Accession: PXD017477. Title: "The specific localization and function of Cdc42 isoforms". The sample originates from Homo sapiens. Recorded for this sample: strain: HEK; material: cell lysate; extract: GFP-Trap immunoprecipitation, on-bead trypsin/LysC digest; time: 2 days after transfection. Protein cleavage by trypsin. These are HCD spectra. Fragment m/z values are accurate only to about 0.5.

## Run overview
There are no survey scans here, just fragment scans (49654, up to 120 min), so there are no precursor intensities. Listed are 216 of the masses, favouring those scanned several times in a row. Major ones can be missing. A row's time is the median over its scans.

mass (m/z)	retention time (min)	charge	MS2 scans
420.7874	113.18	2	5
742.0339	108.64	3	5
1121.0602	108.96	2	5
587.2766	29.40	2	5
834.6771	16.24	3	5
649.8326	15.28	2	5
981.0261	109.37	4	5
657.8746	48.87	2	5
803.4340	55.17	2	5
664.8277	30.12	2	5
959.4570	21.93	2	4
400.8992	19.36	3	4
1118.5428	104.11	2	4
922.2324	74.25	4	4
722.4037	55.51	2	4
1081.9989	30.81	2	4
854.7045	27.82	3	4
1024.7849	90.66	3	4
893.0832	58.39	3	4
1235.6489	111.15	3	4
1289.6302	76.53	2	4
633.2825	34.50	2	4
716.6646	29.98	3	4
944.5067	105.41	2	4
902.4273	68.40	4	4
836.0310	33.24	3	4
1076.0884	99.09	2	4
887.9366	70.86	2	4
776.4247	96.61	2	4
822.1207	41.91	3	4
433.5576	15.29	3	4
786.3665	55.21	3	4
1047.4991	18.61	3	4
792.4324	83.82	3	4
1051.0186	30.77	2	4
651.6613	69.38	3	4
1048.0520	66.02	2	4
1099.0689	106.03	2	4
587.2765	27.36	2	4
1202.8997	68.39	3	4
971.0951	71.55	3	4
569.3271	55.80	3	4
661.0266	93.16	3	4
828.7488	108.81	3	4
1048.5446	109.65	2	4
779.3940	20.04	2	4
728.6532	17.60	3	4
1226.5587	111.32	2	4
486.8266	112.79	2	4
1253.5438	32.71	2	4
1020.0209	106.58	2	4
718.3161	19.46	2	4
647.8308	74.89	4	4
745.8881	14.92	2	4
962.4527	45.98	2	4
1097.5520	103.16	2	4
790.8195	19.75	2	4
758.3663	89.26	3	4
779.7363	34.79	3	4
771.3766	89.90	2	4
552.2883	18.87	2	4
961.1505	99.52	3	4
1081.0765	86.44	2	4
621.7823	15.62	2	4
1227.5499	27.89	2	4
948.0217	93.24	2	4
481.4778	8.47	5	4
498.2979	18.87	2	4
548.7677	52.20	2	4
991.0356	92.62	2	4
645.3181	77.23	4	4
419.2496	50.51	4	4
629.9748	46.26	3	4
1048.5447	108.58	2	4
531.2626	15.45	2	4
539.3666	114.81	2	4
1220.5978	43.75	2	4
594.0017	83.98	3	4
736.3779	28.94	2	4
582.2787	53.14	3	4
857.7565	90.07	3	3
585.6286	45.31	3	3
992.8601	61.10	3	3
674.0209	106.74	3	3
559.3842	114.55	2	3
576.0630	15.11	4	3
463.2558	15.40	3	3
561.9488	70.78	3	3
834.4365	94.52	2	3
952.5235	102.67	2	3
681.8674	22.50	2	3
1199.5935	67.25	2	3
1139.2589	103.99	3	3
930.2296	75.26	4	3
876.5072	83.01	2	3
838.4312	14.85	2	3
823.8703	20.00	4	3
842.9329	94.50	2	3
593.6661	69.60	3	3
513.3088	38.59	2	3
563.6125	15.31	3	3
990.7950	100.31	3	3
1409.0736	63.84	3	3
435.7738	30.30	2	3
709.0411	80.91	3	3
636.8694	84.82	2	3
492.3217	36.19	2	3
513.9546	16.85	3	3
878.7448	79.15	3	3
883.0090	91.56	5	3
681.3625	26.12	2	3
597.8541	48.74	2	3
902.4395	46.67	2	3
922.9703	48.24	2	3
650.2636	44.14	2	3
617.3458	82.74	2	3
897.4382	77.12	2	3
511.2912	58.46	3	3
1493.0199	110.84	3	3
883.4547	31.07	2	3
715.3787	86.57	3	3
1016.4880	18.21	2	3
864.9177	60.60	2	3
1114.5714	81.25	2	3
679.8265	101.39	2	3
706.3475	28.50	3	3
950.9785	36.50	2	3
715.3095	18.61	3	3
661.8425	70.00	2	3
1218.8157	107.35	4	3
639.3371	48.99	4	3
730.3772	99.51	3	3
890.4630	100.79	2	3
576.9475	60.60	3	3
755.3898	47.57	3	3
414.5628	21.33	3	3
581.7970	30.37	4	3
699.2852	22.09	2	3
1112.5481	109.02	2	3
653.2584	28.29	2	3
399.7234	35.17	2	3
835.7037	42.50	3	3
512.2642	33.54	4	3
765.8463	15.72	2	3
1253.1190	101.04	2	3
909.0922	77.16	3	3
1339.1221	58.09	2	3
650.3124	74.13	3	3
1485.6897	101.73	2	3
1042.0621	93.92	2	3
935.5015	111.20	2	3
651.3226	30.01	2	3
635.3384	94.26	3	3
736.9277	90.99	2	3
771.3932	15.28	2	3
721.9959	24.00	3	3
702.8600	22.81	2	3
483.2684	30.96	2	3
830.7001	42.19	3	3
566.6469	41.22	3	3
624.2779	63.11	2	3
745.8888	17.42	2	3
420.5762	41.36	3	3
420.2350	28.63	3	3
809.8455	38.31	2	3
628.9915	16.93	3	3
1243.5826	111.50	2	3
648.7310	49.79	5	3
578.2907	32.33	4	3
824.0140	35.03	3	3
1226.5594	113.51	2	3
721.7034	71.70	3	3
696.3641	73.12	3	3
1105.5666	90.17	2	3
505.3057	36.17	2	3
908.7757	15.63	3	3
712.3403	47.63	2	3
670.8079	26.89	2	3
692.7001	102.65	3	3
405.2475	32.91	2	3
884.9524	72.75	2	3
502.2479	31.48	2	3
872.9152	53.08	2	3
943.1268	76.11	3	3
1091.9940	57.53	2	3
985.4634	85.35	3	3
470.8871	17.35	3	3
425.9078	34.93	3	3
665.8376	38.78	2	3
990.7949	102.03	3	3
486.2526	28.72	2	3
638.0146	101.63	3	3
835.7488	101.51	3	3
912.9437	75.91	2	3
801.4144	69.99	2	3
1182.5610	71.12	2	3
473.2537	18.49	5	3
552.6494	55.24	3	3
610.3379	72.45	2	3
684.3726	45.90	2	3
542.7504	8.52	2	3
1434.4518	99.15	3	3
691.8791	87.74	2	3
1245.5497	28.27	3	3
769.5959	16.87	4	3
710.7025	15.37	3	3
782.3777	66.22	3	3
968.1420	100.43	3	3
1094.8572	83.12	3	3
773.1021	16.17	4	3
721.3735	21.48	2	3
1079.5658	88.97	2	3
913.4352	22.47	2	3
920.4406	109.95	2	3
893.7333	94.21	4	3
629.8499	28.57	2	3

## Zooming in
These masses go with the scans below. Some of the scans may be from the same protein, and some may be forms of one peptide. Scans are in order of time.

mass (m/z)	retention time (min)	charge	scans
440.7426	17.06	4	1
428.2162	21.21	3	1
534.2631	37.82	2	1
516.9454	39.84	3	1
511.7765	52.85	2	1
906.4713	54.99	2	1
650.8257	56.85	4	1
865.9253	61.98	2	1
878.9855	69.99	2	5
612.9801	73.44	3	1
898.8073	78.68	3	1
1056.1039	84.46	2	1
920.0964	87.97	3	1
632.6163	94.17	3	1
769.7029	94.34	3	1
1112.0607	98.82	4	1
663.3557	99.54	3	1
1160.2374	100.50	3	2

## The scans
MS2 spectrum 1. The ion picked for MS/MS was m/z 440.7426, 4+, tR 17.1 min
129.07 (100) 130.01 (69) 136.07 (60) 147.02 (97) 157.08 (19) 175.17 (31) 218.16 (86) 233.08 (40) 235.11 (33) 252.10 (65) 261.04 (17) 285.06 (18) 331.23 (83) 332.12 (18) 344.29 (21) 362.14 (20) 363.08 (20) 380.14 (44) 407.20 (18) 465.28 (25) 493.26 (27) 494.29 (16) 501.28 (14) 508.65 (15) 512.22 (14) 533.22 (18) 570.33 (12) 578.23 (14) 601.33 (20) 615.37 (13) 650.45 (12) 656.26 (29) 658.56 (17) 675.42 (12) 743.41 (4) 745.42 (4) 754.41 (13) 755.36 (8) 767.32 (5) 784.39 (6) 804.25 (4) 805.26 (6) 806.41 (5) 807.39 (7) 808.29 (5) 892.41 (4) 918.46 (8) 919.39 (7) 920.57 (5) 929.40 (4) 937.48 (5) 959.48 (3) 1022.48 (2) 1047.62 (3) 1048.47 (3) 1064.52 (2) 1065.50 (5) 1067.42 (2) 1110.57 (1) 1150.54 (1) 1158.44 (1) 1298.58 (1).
Peptide candidates:
#1 NHQLYKPYTNGIIAK (confidence 99%)
Protein: Glycerol-3-phosphate acyltransferase 4 (GPAT4, Q86UL3)
Annotated peaks: 147.02 [y1 +K], 218.16 [y2 +A], 331.23 [y3 +I], 501.28 [y5 +GI], 615.37 [y6 +N], 252.10 [b2 +NH], 380.14 [b3 +Q], 493.26 [b4 +L], 656.26 [b5 +Y], 784.39 [b6 +K], 658.56 [b11++], 807.39 [b14++ +IIA], 129.07 [y1-H2O], 959.48 [y9-NH3], 235.11 [b2-NH3], 362.14 [b3-H2O], 363.08 [b3-NH3], 767.32 [b6-NH3], 1298.58 [b11-H2O], 465.28 [a4], 136.07 [immonium Y]

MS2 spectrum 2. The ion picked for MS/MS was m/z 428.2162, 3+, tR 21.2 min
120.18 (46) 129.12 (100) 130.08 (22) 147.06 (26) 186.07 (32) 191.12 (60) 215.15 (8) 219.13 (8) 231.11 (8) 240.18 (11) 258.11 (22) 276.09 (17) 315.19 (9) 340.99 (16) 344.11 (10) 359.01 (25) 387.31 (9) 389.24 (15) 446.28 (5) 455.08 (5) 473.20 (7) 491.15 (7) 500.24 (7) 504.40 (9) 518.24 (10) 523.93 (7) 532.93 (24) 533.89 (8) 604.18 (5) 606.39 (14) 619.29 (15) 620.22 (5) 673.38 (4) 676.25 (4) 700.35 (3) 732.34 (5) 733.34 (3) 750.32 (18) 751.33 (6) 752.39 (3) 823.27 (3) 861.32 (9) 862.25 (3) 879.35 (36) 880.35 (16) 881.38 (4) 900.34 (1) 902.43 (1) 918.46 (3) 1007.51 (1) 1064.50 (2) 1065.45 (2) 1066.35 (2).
Peptide candidates:
#1 AFGKEMTEIEK (confidence 99%)
Protein: ATP-binding cassette sub-family B member 10, mitochondrial (ABCB10, Q9NRK6)
Annotated peaks: 147.06 [y1 +K], 389.24 [y3 +IE], 518.24 [y4 +E], 619.29 [y5 +T], 750.32 [y6 +M], 879.35 [y7 +E], 1064.50 [y9 +GK], 532.93 [y9++], 606.39 [y10++ +F], 219.13 [b2 +AF], 129.12 [y1-H2O], 500.24 [y4-H2O], 732.34 [y6-H2O], 861.32 [y7-H2O], 191.12 [a2], 276.09 [y2 or b3], 504.40 [y8++ or b9++], 120.18 [immonium F], 620.22 [y5 iso1], 751.33 [y6 iso1], 862.25 [y7-H2O iso1], 880.35 [y7 iso1]

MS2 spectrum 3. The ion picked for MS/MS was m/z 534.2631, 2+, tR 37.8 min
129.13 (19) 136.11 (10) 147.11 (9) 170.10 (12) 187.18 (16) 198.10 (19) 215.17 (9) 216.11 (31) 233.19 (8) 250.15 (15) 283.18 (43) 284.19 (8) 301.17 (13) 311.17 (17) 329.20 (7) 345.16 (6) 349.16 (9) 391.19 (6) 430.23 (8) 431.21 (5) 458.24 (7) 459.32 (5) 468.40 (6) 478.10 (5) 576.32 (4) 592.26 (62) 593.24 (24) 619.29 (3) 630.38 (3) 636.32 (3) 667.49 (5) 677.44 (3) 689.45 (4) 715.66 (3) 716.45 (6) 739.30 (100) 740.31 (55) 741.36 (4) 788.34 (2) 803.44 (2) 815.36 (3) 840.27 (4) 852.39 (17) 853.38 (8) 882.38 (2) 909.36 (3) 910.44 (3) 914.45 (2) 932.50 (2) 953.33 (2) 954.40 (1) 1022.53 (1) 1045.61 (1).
Peptide candidates:
#1 GGTLFGGEVCK (confidence 90%)
Protein: Lamina-associated polypeptide 2, isoform alpha (TMPO, P42166)
Annotated peaks: 147.11 [y1 +K], 250.15 [y2 +C], 349.16 [y3 +V], 478.10 [y4 +E], 592.26 [y6 +GG], 739.30 [y7 +F], 852.39 [y8 +L], 953.33 [y9 +T], 216.11 [b3 +GGT], 329.20 [b4 +L], 129.13 [y1-H2O], 198.10 [b3-H2O], 311.17 [b4-H2O], 458.24 [b5-H2O], 301.17 [a4], 593.24 [y6 iso1], 740.31 [y7 iso1], 853.38 [y8 iso1], 954.40 [y9 iso1]

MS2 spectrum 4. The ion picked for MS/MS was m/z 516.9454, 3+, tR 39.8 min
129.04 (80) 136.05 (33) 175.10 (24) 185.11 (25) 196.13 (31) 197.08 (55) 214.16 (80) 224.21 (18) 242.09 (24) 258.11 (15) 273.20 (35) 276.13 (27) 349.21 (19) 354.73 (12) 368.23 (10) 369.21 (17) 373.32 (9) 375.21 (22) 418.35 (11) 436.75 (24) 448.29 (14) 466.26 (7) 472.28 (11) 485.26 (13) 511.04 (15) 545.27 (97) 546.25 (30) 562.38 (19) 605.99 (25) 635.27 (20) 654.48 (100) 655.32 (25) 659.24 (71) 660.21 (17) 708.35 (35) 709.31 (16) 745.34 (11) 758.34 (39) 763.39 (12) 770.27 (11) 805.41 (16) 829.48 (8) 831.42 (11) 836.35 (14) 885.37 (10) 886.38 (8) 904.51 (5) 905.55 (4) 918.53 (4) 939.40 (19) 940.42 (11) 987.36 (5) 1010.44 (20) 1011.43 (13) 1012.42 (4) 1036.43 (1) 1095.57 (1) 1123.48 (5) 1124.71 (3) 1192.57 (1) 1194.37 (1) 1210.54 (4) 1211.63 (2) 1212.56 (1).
Peptide candidates:
#1 QLPSLACKYPVSSR (confidence 90%)
Protein: Lamina-associated polypeptide 2, isoform alpha (TMPO, P42166)
Annotated peaks: 175.10 [y1 +R], 349.21 [y3 +SS], 448.29 [y4 +V], 545.27 [y5 +P], 273.20 [y5++], 708.35 [y6 +Y], 354.73 [y6++], 836.35 [y7 +K], 939.40 [y8 +C], 1010.44 [y9 +A], 1123.48 [y10 +L], 562.38 [y10++], 375.21 [y10+++], 1210.54 [y11 +S], 605.99 [y11++], 654.48 [y12++ +P], 436.75 [y12+++], 242.09 [b2 +QL], 635.27 [b12-H2O++], 214.16 [a2], 511.04 [parent-H2O+++], 136.05 [immonium Y], 546.25 [y5 iso1], 709.31 [y6 iso1], 940.42 [y8 iso1], 1011.43 [y9 iso1], 1211.63 [y11 iso1]

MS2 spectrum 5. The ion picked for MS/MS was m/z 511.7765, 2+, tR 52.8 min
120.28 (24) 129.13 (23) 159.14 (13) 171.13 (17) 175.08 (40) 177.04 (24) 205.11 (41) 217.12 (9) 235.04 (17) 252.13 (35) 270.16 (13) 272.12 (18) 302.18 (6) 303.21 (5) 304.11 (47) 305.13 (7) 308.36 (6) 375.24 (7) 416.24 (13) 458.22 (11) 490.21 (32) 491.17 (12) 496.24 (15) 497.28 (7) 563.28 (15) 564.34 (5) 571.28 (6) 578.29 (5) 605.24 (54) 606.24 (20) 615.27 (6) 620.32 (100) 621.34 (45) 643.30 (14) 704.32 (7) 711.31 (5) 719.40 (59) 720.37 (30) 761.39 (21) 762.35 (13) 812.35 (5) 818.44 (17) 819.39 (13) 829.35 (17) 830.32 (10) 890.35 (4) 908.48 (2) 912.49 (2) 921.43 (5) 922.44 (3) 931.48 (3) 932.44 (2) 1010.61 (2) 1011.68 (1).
Peptide candidates:
#1 TCVVGFAGLR (confidence 90%)
Protein: Telomere length regulation protein TEL2 homolog (TELO2, Q9Y4R8)
Annotated peaks: 175.08 [y1 +R], 416.24 [y4 +AGL], 563.28 [y5 +F], 620.32 [y6 +G], 719.40 [y7 +V], 818.44 [y8 +V], 921.43 [y9 +C], 205.11 [b2 +TC], 304.11 [b3 +V], 270.16 [y2-H2O], 177.04 [a2], 375.24 [a4], 564.34 [y5 iso1], 621.34 [y6 iso1], 720.37 [y7 iso1], 922.44 [y9 iso1]

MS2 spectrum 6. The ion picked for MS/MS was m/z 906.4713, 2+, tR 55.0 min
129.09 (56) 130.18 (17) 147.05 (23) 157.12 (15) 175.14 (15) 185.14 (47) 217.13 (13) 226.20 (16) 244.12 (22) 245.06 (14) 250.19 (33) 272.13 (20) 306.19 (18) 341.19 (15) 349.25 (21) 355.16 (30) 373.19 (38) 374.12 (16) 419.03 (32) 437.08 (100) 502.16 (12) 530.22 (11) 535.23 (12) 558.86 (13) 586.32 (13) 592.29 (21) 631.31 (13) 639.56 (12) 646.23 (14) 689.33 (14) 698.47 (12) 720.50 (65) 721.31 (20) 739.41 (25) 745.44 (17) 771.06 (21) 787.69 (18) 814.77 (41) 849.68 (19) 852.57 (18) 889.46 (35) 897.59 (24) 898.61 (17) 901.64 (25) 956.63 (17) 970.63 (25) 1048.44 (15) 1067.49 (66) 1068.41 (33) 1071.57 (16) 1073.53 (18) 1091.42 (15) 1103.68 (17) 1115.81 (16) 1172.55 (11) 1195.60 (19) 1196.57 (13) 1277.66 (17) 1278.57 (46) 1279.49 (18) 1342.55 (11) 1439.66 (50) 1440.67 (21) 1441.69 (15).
Compared with scan 3, the neutral mass is about 744.42 Da heavier. The peaks in common include that scan's y1, y2, y3, y6, y7 and y8. Moved by the same mass: scan 3's b4 to 1073.53 (b11 here).
Peptide candidates:
#1 LASTPFKGGTLFGGEVCK (confidence 90%)
Protein: Lamina-associated polypeptide 2, isoform alpha (TMPO, P42166)
Annotated peaks: 147.05 [y1 +K], 250.19 [y2 +C], 349.25 [y3 +V], 535.23 [y5 +GE], 592.29 [y6 +G], 739.41 [y7 +F], 852.57 [y8 +L], 1067.49 [y11 +GGT], 1195.60 [y12 +K], 1342.55 [y13 +F], 1439.66 [y14 +P], 720.50 [y14++], 771.06 [y15++ +T], 814.77 [y16++ +S], 185.14 [b2 +LA], 272.13 [b3 +S], 373.19 [b4 +T], 745.44 [b7 +PFK], 1073.53 [b11], 1277.66 [b13 +FG], 639.56 [b13++], 129.09 [y1-H2O], 355.16 [b4-H2O], 157.12 [a2], 244.12 [a3], 897.59 [parent-H2O++], 1068.41 [y11 iso1], 1196.57 [y12 iso1], 1440.67 [y14 iso1]

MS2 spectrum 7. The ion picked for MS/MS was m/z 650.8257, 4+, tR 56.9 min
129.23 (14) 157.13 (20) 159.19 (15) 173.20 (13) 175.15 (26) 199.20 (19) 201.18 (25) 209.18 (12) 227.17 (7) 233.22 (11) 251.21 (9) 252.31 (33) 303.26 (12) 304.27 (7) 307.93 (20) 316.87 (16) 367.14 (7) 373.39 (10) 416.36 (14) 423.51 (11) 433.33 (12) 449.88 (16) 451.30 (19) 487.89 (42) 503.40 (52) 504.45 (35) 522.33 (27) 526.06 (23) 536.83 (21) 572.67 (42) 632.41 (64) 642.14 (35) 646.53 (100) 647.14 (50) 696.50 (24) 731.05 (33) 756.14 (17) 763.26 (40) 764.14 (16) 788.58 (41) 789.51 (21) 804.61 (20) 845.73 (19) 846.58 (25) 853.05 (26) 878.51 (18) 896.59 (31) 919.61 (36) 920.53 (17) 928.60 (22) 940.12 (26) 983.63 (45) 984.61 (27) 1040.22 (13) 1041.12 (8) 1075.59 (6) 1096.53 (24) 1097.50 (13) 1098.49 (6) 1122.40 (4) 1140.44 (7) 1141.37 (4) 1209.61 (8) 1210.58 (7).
Peptide candidates:
#1 EAIHALSSSEDGGHIFCTLESLKR (confidence 90%)
Protein: Telomere length regulation protein TEL2 homolog (TELO2, Q9Y4R8)
Annotated peaks: 175.15 [y1 +R], 303.26 [y2 +K], 416.36 [y3 +L], 503.40 [y4 +S], 252.31 [y4++], 632.41 [y5 +E], 316.87 [y5++], 373.39 [y6++ +L], 846.58 [y7 +T], 1096.53 [y9 +FC], 1209.61 [y10 +I], 731.05 [y13++ +GGH], 487.89 [y13+++], 788.58 [y14++ +D], 526.06 [y14+++], 853.05 [y15++ +E], 940.12 [y17++ +SS], 983.63 [y18++ +S], 1040.22 [y19++ +L], 1075.59 [y20++ +A], 763.26 [y21+++ +H], 201.18 [b2 +EA], 451.30 [b4 +IH], 522.33 [b5 +A], 1140.44 [b11], 696.50 [b14++ +GGH], 928.60 [b18++], 157.13 [y1-H2O], 433.33 [b4-H2O], 919.61 [b18-H2O++], 173.20 [a2], 896.59 [y16++ or b9], 646.53 [parent-H2O++++], 1097.50 [y9 iso1], 1141.37 [b11 iso1], 1210.58 [y10 iso1]

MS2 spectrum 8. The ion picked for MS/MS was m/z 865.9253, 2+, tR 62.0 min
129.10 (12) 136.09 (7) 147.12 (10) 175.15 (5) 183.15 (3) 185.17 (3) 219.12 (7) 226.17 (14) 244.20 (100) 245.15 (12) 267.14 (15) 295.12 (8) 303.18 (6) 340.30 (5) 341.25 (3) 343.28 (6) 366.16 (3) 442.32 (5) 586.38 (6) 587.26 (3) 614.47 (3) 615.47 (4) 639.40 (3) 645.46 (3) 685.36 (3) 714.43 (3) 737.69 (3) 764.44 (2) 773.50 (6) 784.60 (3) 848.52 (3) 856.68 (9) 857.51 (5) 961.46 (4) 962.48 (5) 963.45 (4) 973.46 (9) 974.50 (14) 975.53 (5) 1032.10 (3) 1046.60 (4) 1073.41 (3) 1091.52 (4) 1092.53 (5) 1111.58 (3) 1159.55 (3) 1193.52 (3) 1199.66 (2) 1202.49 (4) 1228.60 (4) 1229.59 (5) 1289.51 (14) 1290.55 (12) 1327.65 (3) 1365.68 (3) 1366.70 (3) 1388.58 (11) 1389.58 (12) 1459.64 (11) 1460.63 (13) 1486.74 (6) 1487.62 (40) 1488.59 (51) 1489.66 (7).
Peptide candidates:
#1 YMACCLLYRGDVVPK (confidence 90%)
Protein: Tubulin alpha-1C chain (TUBA1C, Q9BQE3) (or a close relative)
Annotated peaks: 147.12 [y1 +K], 244.20 [y2 +P], 343.28 [y3 +V], 442.32 [y4 +V], 614.47 [y6 +GD], 1046.60 [y9 +LYR], 1365.68 [y12 +CCL], 295.12 [b2 +YM], 366.16 [b3 +A], 685.36 [b6 +CCL], 961.46 [b8 +LY], 1289.51 [b11 +RGD], 1388.58 [b12 +V], 1487.62 [b13 +V], 129.10 [y1-H2O], 226.17 [y2-H2O], 267.14 [a2], 1459.64 [a13], 856.68 [parent-H2O++], 1290.55 [b11 iso1]

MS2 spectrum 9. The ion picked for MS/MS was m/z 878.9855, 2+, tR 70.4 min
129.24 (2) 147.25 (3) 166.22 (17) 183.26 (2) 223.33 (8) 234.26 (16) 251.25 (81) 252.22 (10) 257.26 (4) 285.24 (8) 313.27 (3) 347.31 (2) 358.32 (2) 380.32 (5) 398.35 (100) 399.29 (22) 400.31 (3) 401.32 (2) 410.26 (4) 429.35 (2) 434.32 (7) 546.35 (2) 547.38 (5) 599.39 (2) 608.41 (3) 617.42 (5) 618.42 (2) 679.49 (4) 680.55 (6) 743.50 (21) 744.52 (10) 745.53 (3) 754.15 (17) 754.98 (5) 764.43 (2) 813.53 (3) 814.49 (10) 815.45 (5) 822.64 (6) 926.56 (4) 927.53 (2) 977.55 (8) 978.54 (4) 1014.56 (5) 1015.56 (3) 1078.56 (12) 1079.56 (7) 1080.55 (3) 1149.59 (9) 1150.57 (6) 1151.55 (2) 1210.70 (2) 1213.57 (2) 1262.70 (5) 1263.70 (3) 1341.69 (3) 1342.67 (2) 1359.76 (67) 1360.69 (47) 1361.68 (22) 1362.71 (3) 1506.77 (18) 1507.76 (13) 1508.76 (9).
Peptide candidates:
#1 IHFPLATYAPVISAEK (confidence 99%)
Protein: Tubulin alpha-1C chain (TUBA1C, Q9BQE3) (or a close relative)
Annotated peaks: 147.25 [y1 +K], 347.31 [y3 +AE], 434.32 [y4 +S], 547.38 [y5 +I], 743.50 [y7 +PV], 814.49 [y8 +A], 977.55 [y9 +Y], 1078.56 [y10 +T], 1149.59 [y11 +A], 1262.70 [y12 +L], 1359.76 [y13 +P], 680.55 [y13++], 1506.77 [y14 +F], 754.15 [y14++], 822.64 [y15++ +H], 251.25 [b2 +IH], 398.35 [b3 +F], 608.41 [b5 +PL], 679.49 [b6 +A], 1014.56 [b9 +TYA], 1210.70 [b11 +PV], 129.24 [y1-H2O], 1341.69 [y13-H2O], 813.53 [y15-H2O++], 380.32 [b3-H2O], 399.29 [b3 iso1], 744.52 [y7 iso1], 815.45 [y8 iso1], 978.54 [y9 iso1], 1015.56 [b9 iso1], 1079.56 [y10 iso1], 1150.57 [y11 iso1], 1263.70 [y12 iso1], 1360.69 [y13 iso1], 1507.76 [y14 iso1]

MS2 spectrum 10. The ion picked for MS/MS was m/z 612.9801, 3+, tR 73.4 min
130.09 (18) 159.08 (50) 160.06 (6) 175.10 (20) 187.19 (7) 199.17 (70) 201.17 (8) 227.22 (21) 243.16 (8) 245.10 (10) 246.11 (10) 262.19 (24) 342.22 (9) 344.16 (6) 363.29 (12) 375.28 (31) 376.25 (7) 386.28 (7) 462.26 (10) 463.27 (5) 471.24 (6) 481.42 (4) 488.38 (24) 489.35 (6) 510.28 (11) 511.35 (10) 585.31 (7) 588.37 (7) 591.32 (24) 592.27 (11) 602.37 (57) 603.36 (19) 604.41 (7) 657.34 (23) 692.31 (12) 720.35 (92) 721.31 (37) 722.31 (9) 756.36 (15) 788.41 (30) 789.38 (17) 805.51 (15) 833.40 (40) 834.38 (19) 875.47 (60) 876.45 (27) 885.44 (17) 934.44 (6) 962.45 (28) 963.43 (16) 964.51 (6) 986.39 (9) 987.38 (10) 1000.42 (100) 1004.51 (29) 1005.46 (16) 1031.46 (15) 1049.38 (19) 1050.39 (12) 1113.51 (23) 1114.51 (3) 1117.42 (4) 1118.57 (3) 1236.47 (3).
Peptide candidates:
#1 RFSAEELESWNLLSR (confidence 99%)
Protein: Glycerol-3-phosphate acyltransferase 4 (GPAT4, Q86UL3)
Annotated peaks: 175.10 [y1 +R], 262.19 [y2 +S], 375.28 [y3 +L], 488.38 [y4 +L], 602.37 [y5 +N], 788.41 [y6 +W], 875.47 [y7 +S], 1004.51 [y8 +E], 462.26 [b4], 591.32 [b5 +E], 720.35 [b6 +E], 833.40 [b7 +L], 962.45 [b8 +E], 1049.38 [b9 +S], 245.10 [y2-NH3], 471.24 [y4-NH3], 585.31 [y5-NH3], 1031.46 [b9-H2O], 363.29 [a3], 692.31 [a6], 159.08 [immonium W], 376.25 [y3 iso1], 489.35 [y4 iso1], 592.27 [b5 iso1], 603.36 [y5 iso1], 721.31 [b6 iso1], 789.38 [y6 iso1], 834.38 [b7 iso1], 876.45 [y7 iso1], 963.43 [b8 iso1], 1005.46 [y8 iso1], 1050.39 [b9 iso1]

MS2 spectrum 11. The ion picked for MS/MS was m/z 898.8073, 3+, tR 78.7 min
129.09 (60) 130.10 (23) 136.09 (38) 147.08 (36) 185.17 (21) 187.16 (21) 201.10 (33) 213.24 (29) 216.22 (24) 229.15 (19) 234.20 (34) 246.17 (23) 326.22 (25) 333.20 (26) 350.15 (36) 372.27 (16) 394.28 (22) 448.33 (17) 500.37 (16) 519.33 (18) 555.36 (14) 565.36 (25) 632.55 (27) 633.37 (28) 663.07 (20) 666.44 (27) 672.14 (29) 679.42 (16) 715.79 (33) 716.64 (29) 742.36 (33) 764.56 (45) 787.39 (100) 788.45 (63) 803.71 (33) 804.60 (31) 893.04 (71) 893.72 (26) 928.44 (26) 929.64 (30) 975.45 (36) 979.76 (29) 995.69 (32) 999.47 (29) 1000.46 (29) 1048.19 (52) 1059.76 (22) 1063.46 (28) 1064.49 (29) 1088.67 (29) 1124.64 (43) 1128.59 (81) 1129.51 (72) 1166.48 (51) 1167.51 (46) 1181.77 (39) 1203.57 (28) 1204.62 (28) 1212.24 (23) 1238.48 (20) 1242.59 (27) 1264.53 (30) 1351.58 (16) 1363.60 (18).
Peptide candidates:
#1 TGLSQLHNALNDVKDIQQSLADVSK (confidence 99%)
Protein: Exocyst complex component 3 (EXOC3, O60645)
Annotated peaks: 147.08 [y1 +K], 234.20 [y2 +S], 333.20 [y3 +V], 448.33 [y4 +D], 519.33 [y5 +A], 975.45 [y9], 1203.57 [y11 +DI], 666.44 [y12++ +K], 715.79 [y13++ +V], 1048.19 [y19++], 1212.24 [y22++ +SQL], 1264.53 [b12], 1363.60 [b13 +V], 803.71 [b15++ +KD], 1181.77 [b22++], 129.09 [y1-H2O], 632.55 [y6 or b12++], 979.76 [y18++ or b18-H2O++], 1088.67 [y10 or b20++], 893.04 [parent-H2O+++]

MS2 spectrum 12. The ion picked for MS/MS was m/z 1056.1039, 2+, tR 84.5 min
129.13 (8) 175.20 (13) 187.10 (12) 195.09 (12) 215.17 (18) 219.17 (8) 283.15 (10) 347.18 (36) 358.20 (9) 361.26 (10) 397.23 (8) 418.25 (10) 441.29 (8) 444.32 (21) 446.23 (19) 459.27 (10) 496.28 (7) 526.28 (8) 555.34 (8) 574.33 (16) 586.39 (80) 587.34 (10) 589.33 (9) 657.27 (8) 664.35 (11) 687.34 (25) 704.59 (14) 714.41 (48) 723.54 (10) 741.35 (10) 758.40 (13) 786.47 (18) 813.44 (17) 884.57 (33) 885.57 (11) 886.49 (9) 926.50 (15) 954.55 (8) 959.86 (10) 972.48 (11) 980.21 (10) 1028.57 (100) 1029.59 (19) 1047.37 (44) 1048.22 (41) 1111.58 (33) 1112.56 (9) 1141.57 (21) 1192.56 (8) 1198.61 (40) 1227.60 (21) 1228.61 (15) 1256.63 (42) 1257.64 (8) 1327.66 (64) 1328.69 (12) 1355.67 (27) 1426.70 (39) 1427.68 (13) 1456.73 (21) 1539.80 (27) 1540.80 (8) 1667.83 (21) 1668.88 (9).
Peptide candidates:
#1 GHYTIGKEIIDLVLDRIR (confidence 90%)
Protein: Tubulin alpha-1C chain (TUBA1C, Q9BQE3) (or a close relative)
Annotated peaks: 175.20 [y1 +R], 444.32 [y3 +RI], 884.57 [y7], 1539.80 [y13], 195.09 [b2 +GH], 358.20 [b3 +Y], 459.27 [b4 +T], 1227.60 [b11], 1667.83 [b15], 441.29 [b4-H2O], 555.34 [b5-NH3], 1047.37 [parent-H2O++], 885.57 [y7 iso1], 1228.61 [b11 iso1], 1540.80 [y13 iso1], 1668.88 [b15 iso1]

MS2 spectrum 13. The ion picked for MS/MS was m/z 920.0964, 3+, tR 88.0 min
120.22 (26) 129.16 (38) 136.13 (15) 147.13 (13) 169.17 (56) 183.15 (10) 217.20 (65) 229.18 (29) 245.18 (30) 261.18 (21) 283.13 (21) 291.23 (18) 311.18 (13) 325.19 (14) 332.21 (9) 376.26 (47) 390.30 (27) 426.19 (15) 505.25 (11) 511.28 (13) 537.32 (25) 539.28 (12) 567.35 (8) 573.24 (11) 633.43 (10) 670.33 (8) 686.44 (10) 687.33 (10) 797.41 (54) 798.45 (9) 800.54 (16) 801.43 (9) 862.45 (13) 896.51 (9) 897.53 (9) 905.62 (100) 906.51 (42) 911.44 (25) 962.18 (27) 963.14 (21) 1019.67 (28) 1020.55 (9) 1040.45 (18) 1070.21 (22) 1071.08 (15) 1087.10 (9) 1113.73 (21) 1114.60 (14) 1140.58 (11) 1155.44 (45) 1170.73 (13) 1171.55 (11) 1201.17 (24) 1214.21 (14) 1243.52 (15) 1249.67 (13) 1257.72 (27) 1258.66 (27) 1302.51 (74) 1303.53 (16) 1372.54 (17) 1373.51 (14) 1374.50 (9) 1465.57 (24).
Peptide candidates:
#1 LMSSNSTDLPLNIECFMNDKDVSGK (confidence 90%)
Protein: Heat shock protein 105 kDa (HSPH1, Q92598)
Annotated peaks: 147.13 [y1 +K], 291.23 [y3 +SG], 390.30 [y4 +V], 505.25 [y5 +D], 633.43 [y6 +K], 862.45 [y8 +ND], 1140.58 [y10 +FM], 1243.52 [y11 +C], 1372.54 [y12 +E], 800.54 [y14++ +NI], 905.62 [y16++ +PL], 962.18 [y17++ +L], 1019.67 [y18++ +D], 1070.21 [y19++ +T], 1113.73 [y20++ +S], 1170.73 [y21++ +N], 1214.21 [y22++ +S], 1257.72 [y23++ +S], 245.18 [b2 +LM], 332.21 [b3 +S], 129.16 [y1-H2O], 217.20 [a2], 120.22 [immonium F], 1373.51 [y12 iso1]

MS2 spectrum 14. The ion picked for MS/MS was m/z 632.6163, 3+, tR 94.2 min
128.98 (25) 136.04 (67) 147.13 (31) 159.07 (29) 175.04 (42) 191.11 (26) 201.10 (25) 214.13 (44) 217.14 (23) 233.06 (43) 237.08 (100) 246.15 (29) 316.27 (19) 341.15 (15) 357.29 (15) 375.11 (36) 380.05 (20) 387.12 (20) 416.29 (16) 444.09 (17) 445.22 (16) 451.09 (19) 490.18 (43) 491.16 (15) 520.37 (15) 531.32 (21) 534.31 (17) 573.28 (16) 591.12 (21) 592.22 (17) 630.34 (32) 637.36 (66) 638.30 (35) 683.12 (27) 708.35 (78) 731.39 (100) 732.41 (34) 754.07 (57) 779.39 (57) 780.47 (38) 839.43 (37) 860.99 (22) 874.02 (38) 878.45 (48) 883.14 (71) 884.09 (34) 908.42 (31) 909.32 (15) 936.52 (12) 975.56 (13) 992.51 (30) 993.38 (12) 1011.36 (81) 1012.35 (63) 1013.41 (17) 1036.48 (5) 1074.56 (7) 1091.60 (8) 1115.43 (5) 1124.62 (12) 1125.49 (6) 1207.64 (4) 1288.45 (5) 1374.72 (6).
Peptide candidates:
#1 TYDAASYICEAAFDEVK (confidence 90%)
Protein: Lamina-associated polypeptide 2, isoform alpha (TMPO, P42166)
Annotated peaks: 147.13 [y1 +K], 246.15 [y2 +V], 375.11 [y3 +E], 490.18 [y4 +D], 637.36 [y5 +F], 708.35 [y6 +A], 779.39 [y7 +A], 908.42 [y8 +E], 1011.36 [y9 +C], 1124.62 [y10 +I], 1374.72 [y12 +SY], 380.05 [b3 +TYD], 451.09 [b4 +A], 630.34 [b12++], 357.29 [y3-H2O], 237.08 [a2], 136.04 [immonium Y], 491.16 [y4 iso1], 638.30 [y5 iso1], 909.32 [y8 iso1], 1012.35 [y9 iso1], 1125.49 [y10 iso1]

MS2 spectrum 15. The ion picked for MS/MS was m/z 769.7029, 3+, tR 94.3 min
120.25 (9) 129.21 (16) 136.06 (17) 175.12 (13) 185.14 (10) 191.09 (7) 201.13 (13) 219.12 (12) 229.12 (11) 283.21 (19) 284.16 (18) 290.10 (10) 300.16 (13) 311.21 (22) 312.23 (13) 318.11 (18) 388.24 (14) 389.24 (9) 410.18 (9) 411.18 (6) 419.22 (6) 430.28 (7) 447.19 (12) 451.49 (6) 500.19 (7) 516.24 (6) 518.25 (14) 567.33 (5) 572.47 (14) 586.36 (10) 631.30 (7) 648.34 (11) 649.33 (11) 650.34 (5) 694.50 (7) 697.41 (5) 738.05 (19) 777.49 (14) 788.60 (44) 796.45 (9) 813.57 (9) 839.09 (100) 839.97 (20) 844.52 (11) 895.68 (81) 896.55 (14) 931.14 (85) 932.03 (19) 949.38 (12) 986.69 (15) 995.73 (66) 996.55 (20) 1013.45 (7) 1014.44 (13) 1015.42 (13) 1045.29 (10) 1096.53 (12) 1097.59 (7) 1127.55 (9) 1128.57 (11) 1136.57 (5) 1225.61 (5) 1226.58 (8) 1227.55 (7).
Peptide candidates:
#1 DCVEALTTSEDIERWEAALR (confidence 90%)
Protein: Telomere length regulation protein TEL2 homolog (TELO2, Q9Y4R8)
Annotated peaks: 175.12 [y1 +R], 430.28 [y4 +AAL], 451.49 [y7++ +RWE], 572.47 [y9++ +IE], 694.50 [y11++ +ED], 738.05 [y12++ +S], 788.60 [y13++ +T], 839.09 [y14++ +T], 895.68 [y15++ +L], 931.14 [y16++ +A], 995.73 [y17++ +E], 1045.29 [y18++ +V], 697.41 [y18+++], 1096.53 [y19++ +C], 219.12 [b2 +DC], 318.11 [b3 +V], 447.19 [b4 +E], 518.25 [b5 +A], 631.30 [b6 +L], 1013.45 [y8-NH3], 986.69 [y17-H2O++], 201.13 [b2-H2O], 300.16 [b3-H2O], 500.19 [b5-H2O], 191.09 [a2], 290.10 [a3], 419.22 [a4]

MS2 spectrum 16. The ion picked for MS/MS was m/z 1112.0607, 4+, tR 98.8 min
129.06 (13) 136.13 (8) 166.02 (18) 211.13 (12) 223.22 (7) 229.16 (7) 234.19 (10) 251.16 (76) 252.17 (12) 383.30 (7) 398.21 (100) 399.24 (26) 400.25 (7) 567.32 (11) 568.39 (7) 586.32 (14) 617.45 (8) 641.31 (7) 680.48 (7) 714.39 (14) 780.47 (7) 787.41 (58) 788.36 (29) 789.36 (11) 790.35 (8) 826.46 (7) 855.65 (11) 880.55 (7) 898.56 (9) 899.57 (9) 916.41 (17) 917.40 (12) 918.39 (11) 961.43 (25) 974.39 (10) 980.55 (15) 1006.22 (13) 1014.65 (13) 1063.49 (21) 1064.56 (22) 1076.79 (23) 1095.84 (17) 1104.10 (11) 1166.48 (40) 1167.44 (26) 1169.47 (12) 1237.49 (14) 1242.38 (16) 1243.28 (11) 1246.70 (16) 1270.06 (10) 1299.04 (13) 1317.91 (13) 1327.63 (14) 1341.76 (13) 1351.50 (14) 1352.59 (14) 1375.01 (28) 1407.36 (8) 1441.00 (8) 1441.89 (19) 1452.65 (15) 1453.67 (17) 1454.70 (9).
Compared with scan 9, this peptide measures about 2688.26 Da heavier. Shared peaks include scan 9's b2, b3 and b9.
Peptide candidates:
#1 IHFPLATYAPVISAEKAYHEQLTVAEITNACFEPANQMVK (confidence 90%)
Protein: Tubulin alpha-1C chain (TUBA1C, Q9BQE3)
Annotated peaks: 787.41 [y7], 916.41 [y8 +E], 1063.49 [y9 +F], 1166.48 [y10 +C], 1237.49 [y11 +A], 1351.50 [y12 +N], 1452.65 [y13 +T], 1104.10 [y20++], 251.16 [b2 +IH], 398.21 [b3 +F], 780.47 [b7], 1014.65 [b9 +YA], 1441.00 [b26++], 129.06 [y1-H2O], 229.16 [y2-NH3], 223.22 [a2], 136.13 [immonium Y], 399.24 [b3 iso1], 788.36 [y7 iso1], 917.40 [y8 iso1], 1167.44 [y10 iso1], 1352.59 [y12 iso1]

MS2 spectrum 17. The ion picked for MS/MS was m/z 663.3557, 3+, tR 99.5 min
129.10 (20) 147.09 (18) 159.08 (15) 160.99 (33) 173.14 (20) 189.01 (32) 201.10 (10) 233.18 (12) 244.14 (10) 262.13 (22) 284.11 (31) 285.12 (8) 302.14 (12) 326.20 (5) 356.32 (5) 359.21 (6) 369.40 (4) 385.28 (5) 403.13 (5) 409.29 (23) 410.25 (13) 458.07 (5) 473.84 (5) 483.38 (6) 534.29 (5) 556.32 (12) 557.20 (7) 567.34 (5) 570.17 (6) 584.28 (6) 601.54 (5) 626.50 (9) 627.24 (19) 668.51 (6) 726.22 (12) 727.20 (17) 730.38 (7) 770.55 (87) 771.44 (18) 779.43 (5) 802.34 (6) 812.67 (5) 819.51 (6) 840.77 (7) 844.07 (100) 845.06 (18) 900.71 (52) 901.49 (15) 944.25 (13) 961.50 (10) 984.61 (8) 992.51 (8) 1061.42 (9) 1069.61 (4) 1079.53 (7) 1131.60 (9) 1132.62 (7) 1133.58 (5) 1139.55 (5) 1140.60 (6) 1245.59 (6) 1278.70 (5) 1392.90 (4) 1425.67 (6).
Peptide candidates:
#1 TSLFSSILRQEVAFFDK (confidence 99%)
Protein: ATP-binding cassette sub-family B member 10, mitochondrial (ABCB10, Q9NRK6)
Annotated peaks: 147.09 [y1 +K], 262.13 [y2 +D], 409.29 [y3 +F], 556.32 [y4 +F], 627.24 [y5 +A], 726.22 [y6 +V], 1139.55 [y9 +RQE], 570.17 [y9++], 727.20 [y12++ +SIL], 770.55 [y13++ +S], 844.07 [y14++ +F], 900.71 [y15++ +L], 944.25 [y16++ +S], 189.01 [b2 +TS], 302.14 [b3 +L], 567.34 [b10++], 129.10 [y1-H2O], 244.14 [y2-H2O], 483.38 [y8-H2O++], 284.11 [b3-H2O], 1245.59 [b11-NH3], 160.99 [a2]

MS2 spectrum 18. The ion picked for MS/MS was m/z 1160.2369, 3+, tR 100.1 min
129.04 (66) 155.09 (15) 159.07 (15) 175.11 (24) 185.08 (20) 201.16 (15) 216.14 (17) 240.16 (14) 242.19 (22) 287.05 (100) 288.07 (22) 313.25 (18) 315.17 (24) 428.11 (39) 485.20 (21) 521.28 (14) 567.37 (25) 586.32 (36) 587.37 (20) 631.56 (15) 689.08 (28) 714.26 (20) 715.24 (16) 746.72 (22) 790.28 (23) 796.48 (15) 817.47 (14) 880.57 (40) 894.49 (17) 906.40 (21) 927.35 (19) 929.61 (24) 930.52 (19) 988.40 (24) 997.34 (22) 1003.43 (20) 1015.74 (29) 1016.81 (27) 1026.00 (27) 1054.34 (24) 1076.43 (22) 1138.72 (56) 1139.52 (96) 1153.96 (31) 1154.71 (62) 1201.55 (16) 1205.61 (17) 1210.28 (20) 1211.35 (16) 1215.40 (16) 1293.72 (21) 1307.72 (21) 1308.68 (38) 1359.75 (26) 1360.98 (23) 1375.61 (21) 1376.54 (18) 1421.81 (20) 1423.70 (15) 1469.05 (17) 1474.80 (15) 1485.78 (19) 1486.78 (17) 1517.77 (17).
Peptide candidates:
#1 KLADQCTGLQGFLVFHSFGGGTGSGFTSLLM[+15.9949]ER isolated at M+1 (confidence 90%)
Protein: Tubulin alpha-1C chain (TUBA1C, Q9BQE3) (or a close relative)
Annotated peaks: 175.11 [y1 +R], 1485.78 [y15], 1359.75 [y26++], 242.19 [b2 +KL], 313.25 [b3 +A], 428.11 [b4 +D], 817.47 [b8], 1375.61 [b13], 1474.80 [b14 +V], 997.34 [b18++], 1026.00 [b19++ +G], 1054.34 [b20++ +G], 287.05 [y2-NH3], 1139.52 [y10-NH3], 1153.96 [parent-H2O+++], 1376.54 [b13 iso1], 1486.78 [y15 iso1]

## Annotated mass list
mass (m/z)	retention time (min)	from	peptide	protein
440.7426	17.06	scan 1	NHQLYKPYTNGIIAK	GPAT4
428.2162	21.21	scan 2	AFGKEMTEIEK	ABCB10
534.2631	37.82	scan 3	GGTLFGGEVCK	TMPO
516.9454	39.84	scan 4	QLPSLACKYPVSSR	TMPO
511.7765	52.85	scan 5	TCVVGFAGLR	TELO2
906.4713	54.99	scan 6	LASTPFKGGTLFGGEVCK	TMPO
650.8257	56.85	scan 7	EAIHALSSSEDGGHIFCTLESLKR	TELO2
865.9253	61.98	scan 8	YMACCLLYRGDVVPK	TUBA1C (or a close relative)
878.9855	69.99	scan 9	IHFPLATYAPVISAEK	TUBA1C (or a close relative)
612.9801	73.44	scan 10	RFSAEELESWNLLSR	GPAT4
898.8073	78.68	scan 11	TGLSQLHNALNDVKDIQQSLADVSK	EXOC3
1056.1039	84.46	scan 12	GHYTIGKEIIDLVLDRIR	TUBA1C (or a close relative)
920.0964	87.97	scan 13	LMSSNSTDLPLNIECFMNDKDVSGK	HSPH1
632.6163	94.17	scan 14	TYDAASYICEAAFDEVK	TMPO
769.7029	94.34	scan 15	DCVEALTTSEDIERWEAALR	TELO2
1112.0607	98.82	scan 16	IHFPLATYAPVISAEKAYHEQLTVAEITNACFEPANQMVK	TUBA1C
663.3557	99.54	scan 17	TSLFSSILRQEVAFFDK	ABCB10
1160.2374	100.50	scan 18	KLADQCTGLQGFLVFHSFGGGTGSGFTSLLM[+15.9949]ER isolated at M+1	TUBA1C (or a close relative)

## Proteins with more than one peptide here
- Scans 1 and 10: 2 peptides of Glycerol-3-phosphate acyltransferase 4 (GPAT4, Q86UL3). These scans cover residues 69-83 and 134-148 of its 456 residues.
- Scans 2 and 17: 2 peptides of ATP-binding cassette sub-family B member 10, mitochondrial (ABCB10, Q9NRK6). These scans cover residues 249-265 and 366-376 of its 738 residues.
- Scans 3, 4, 6 and 14: 4 peptides of Lamina-associated polypeptide 2, isoform alpha (TMPO, P42166). These scans cover residues 512-525, 621-637 and 668-685 of its 694 residues.
- Scans 5, 7 and 15: 3 peptides of Telomere length regulation protein TEL2 homolog (TELO2, Q9Y4R8). These scans cover residues 14-37, 517-536 and 567-576 of its 837 residues.
- Scans 8, 9, 12, 16 and 18: 5 peptides of Tubulin alpha-1C chain (TUBA1C, Q9BQE3). These scans cover residues 106-156, 265-304 and 312-326 of its 449 residues. 4 of the peptides could also come from a close relative.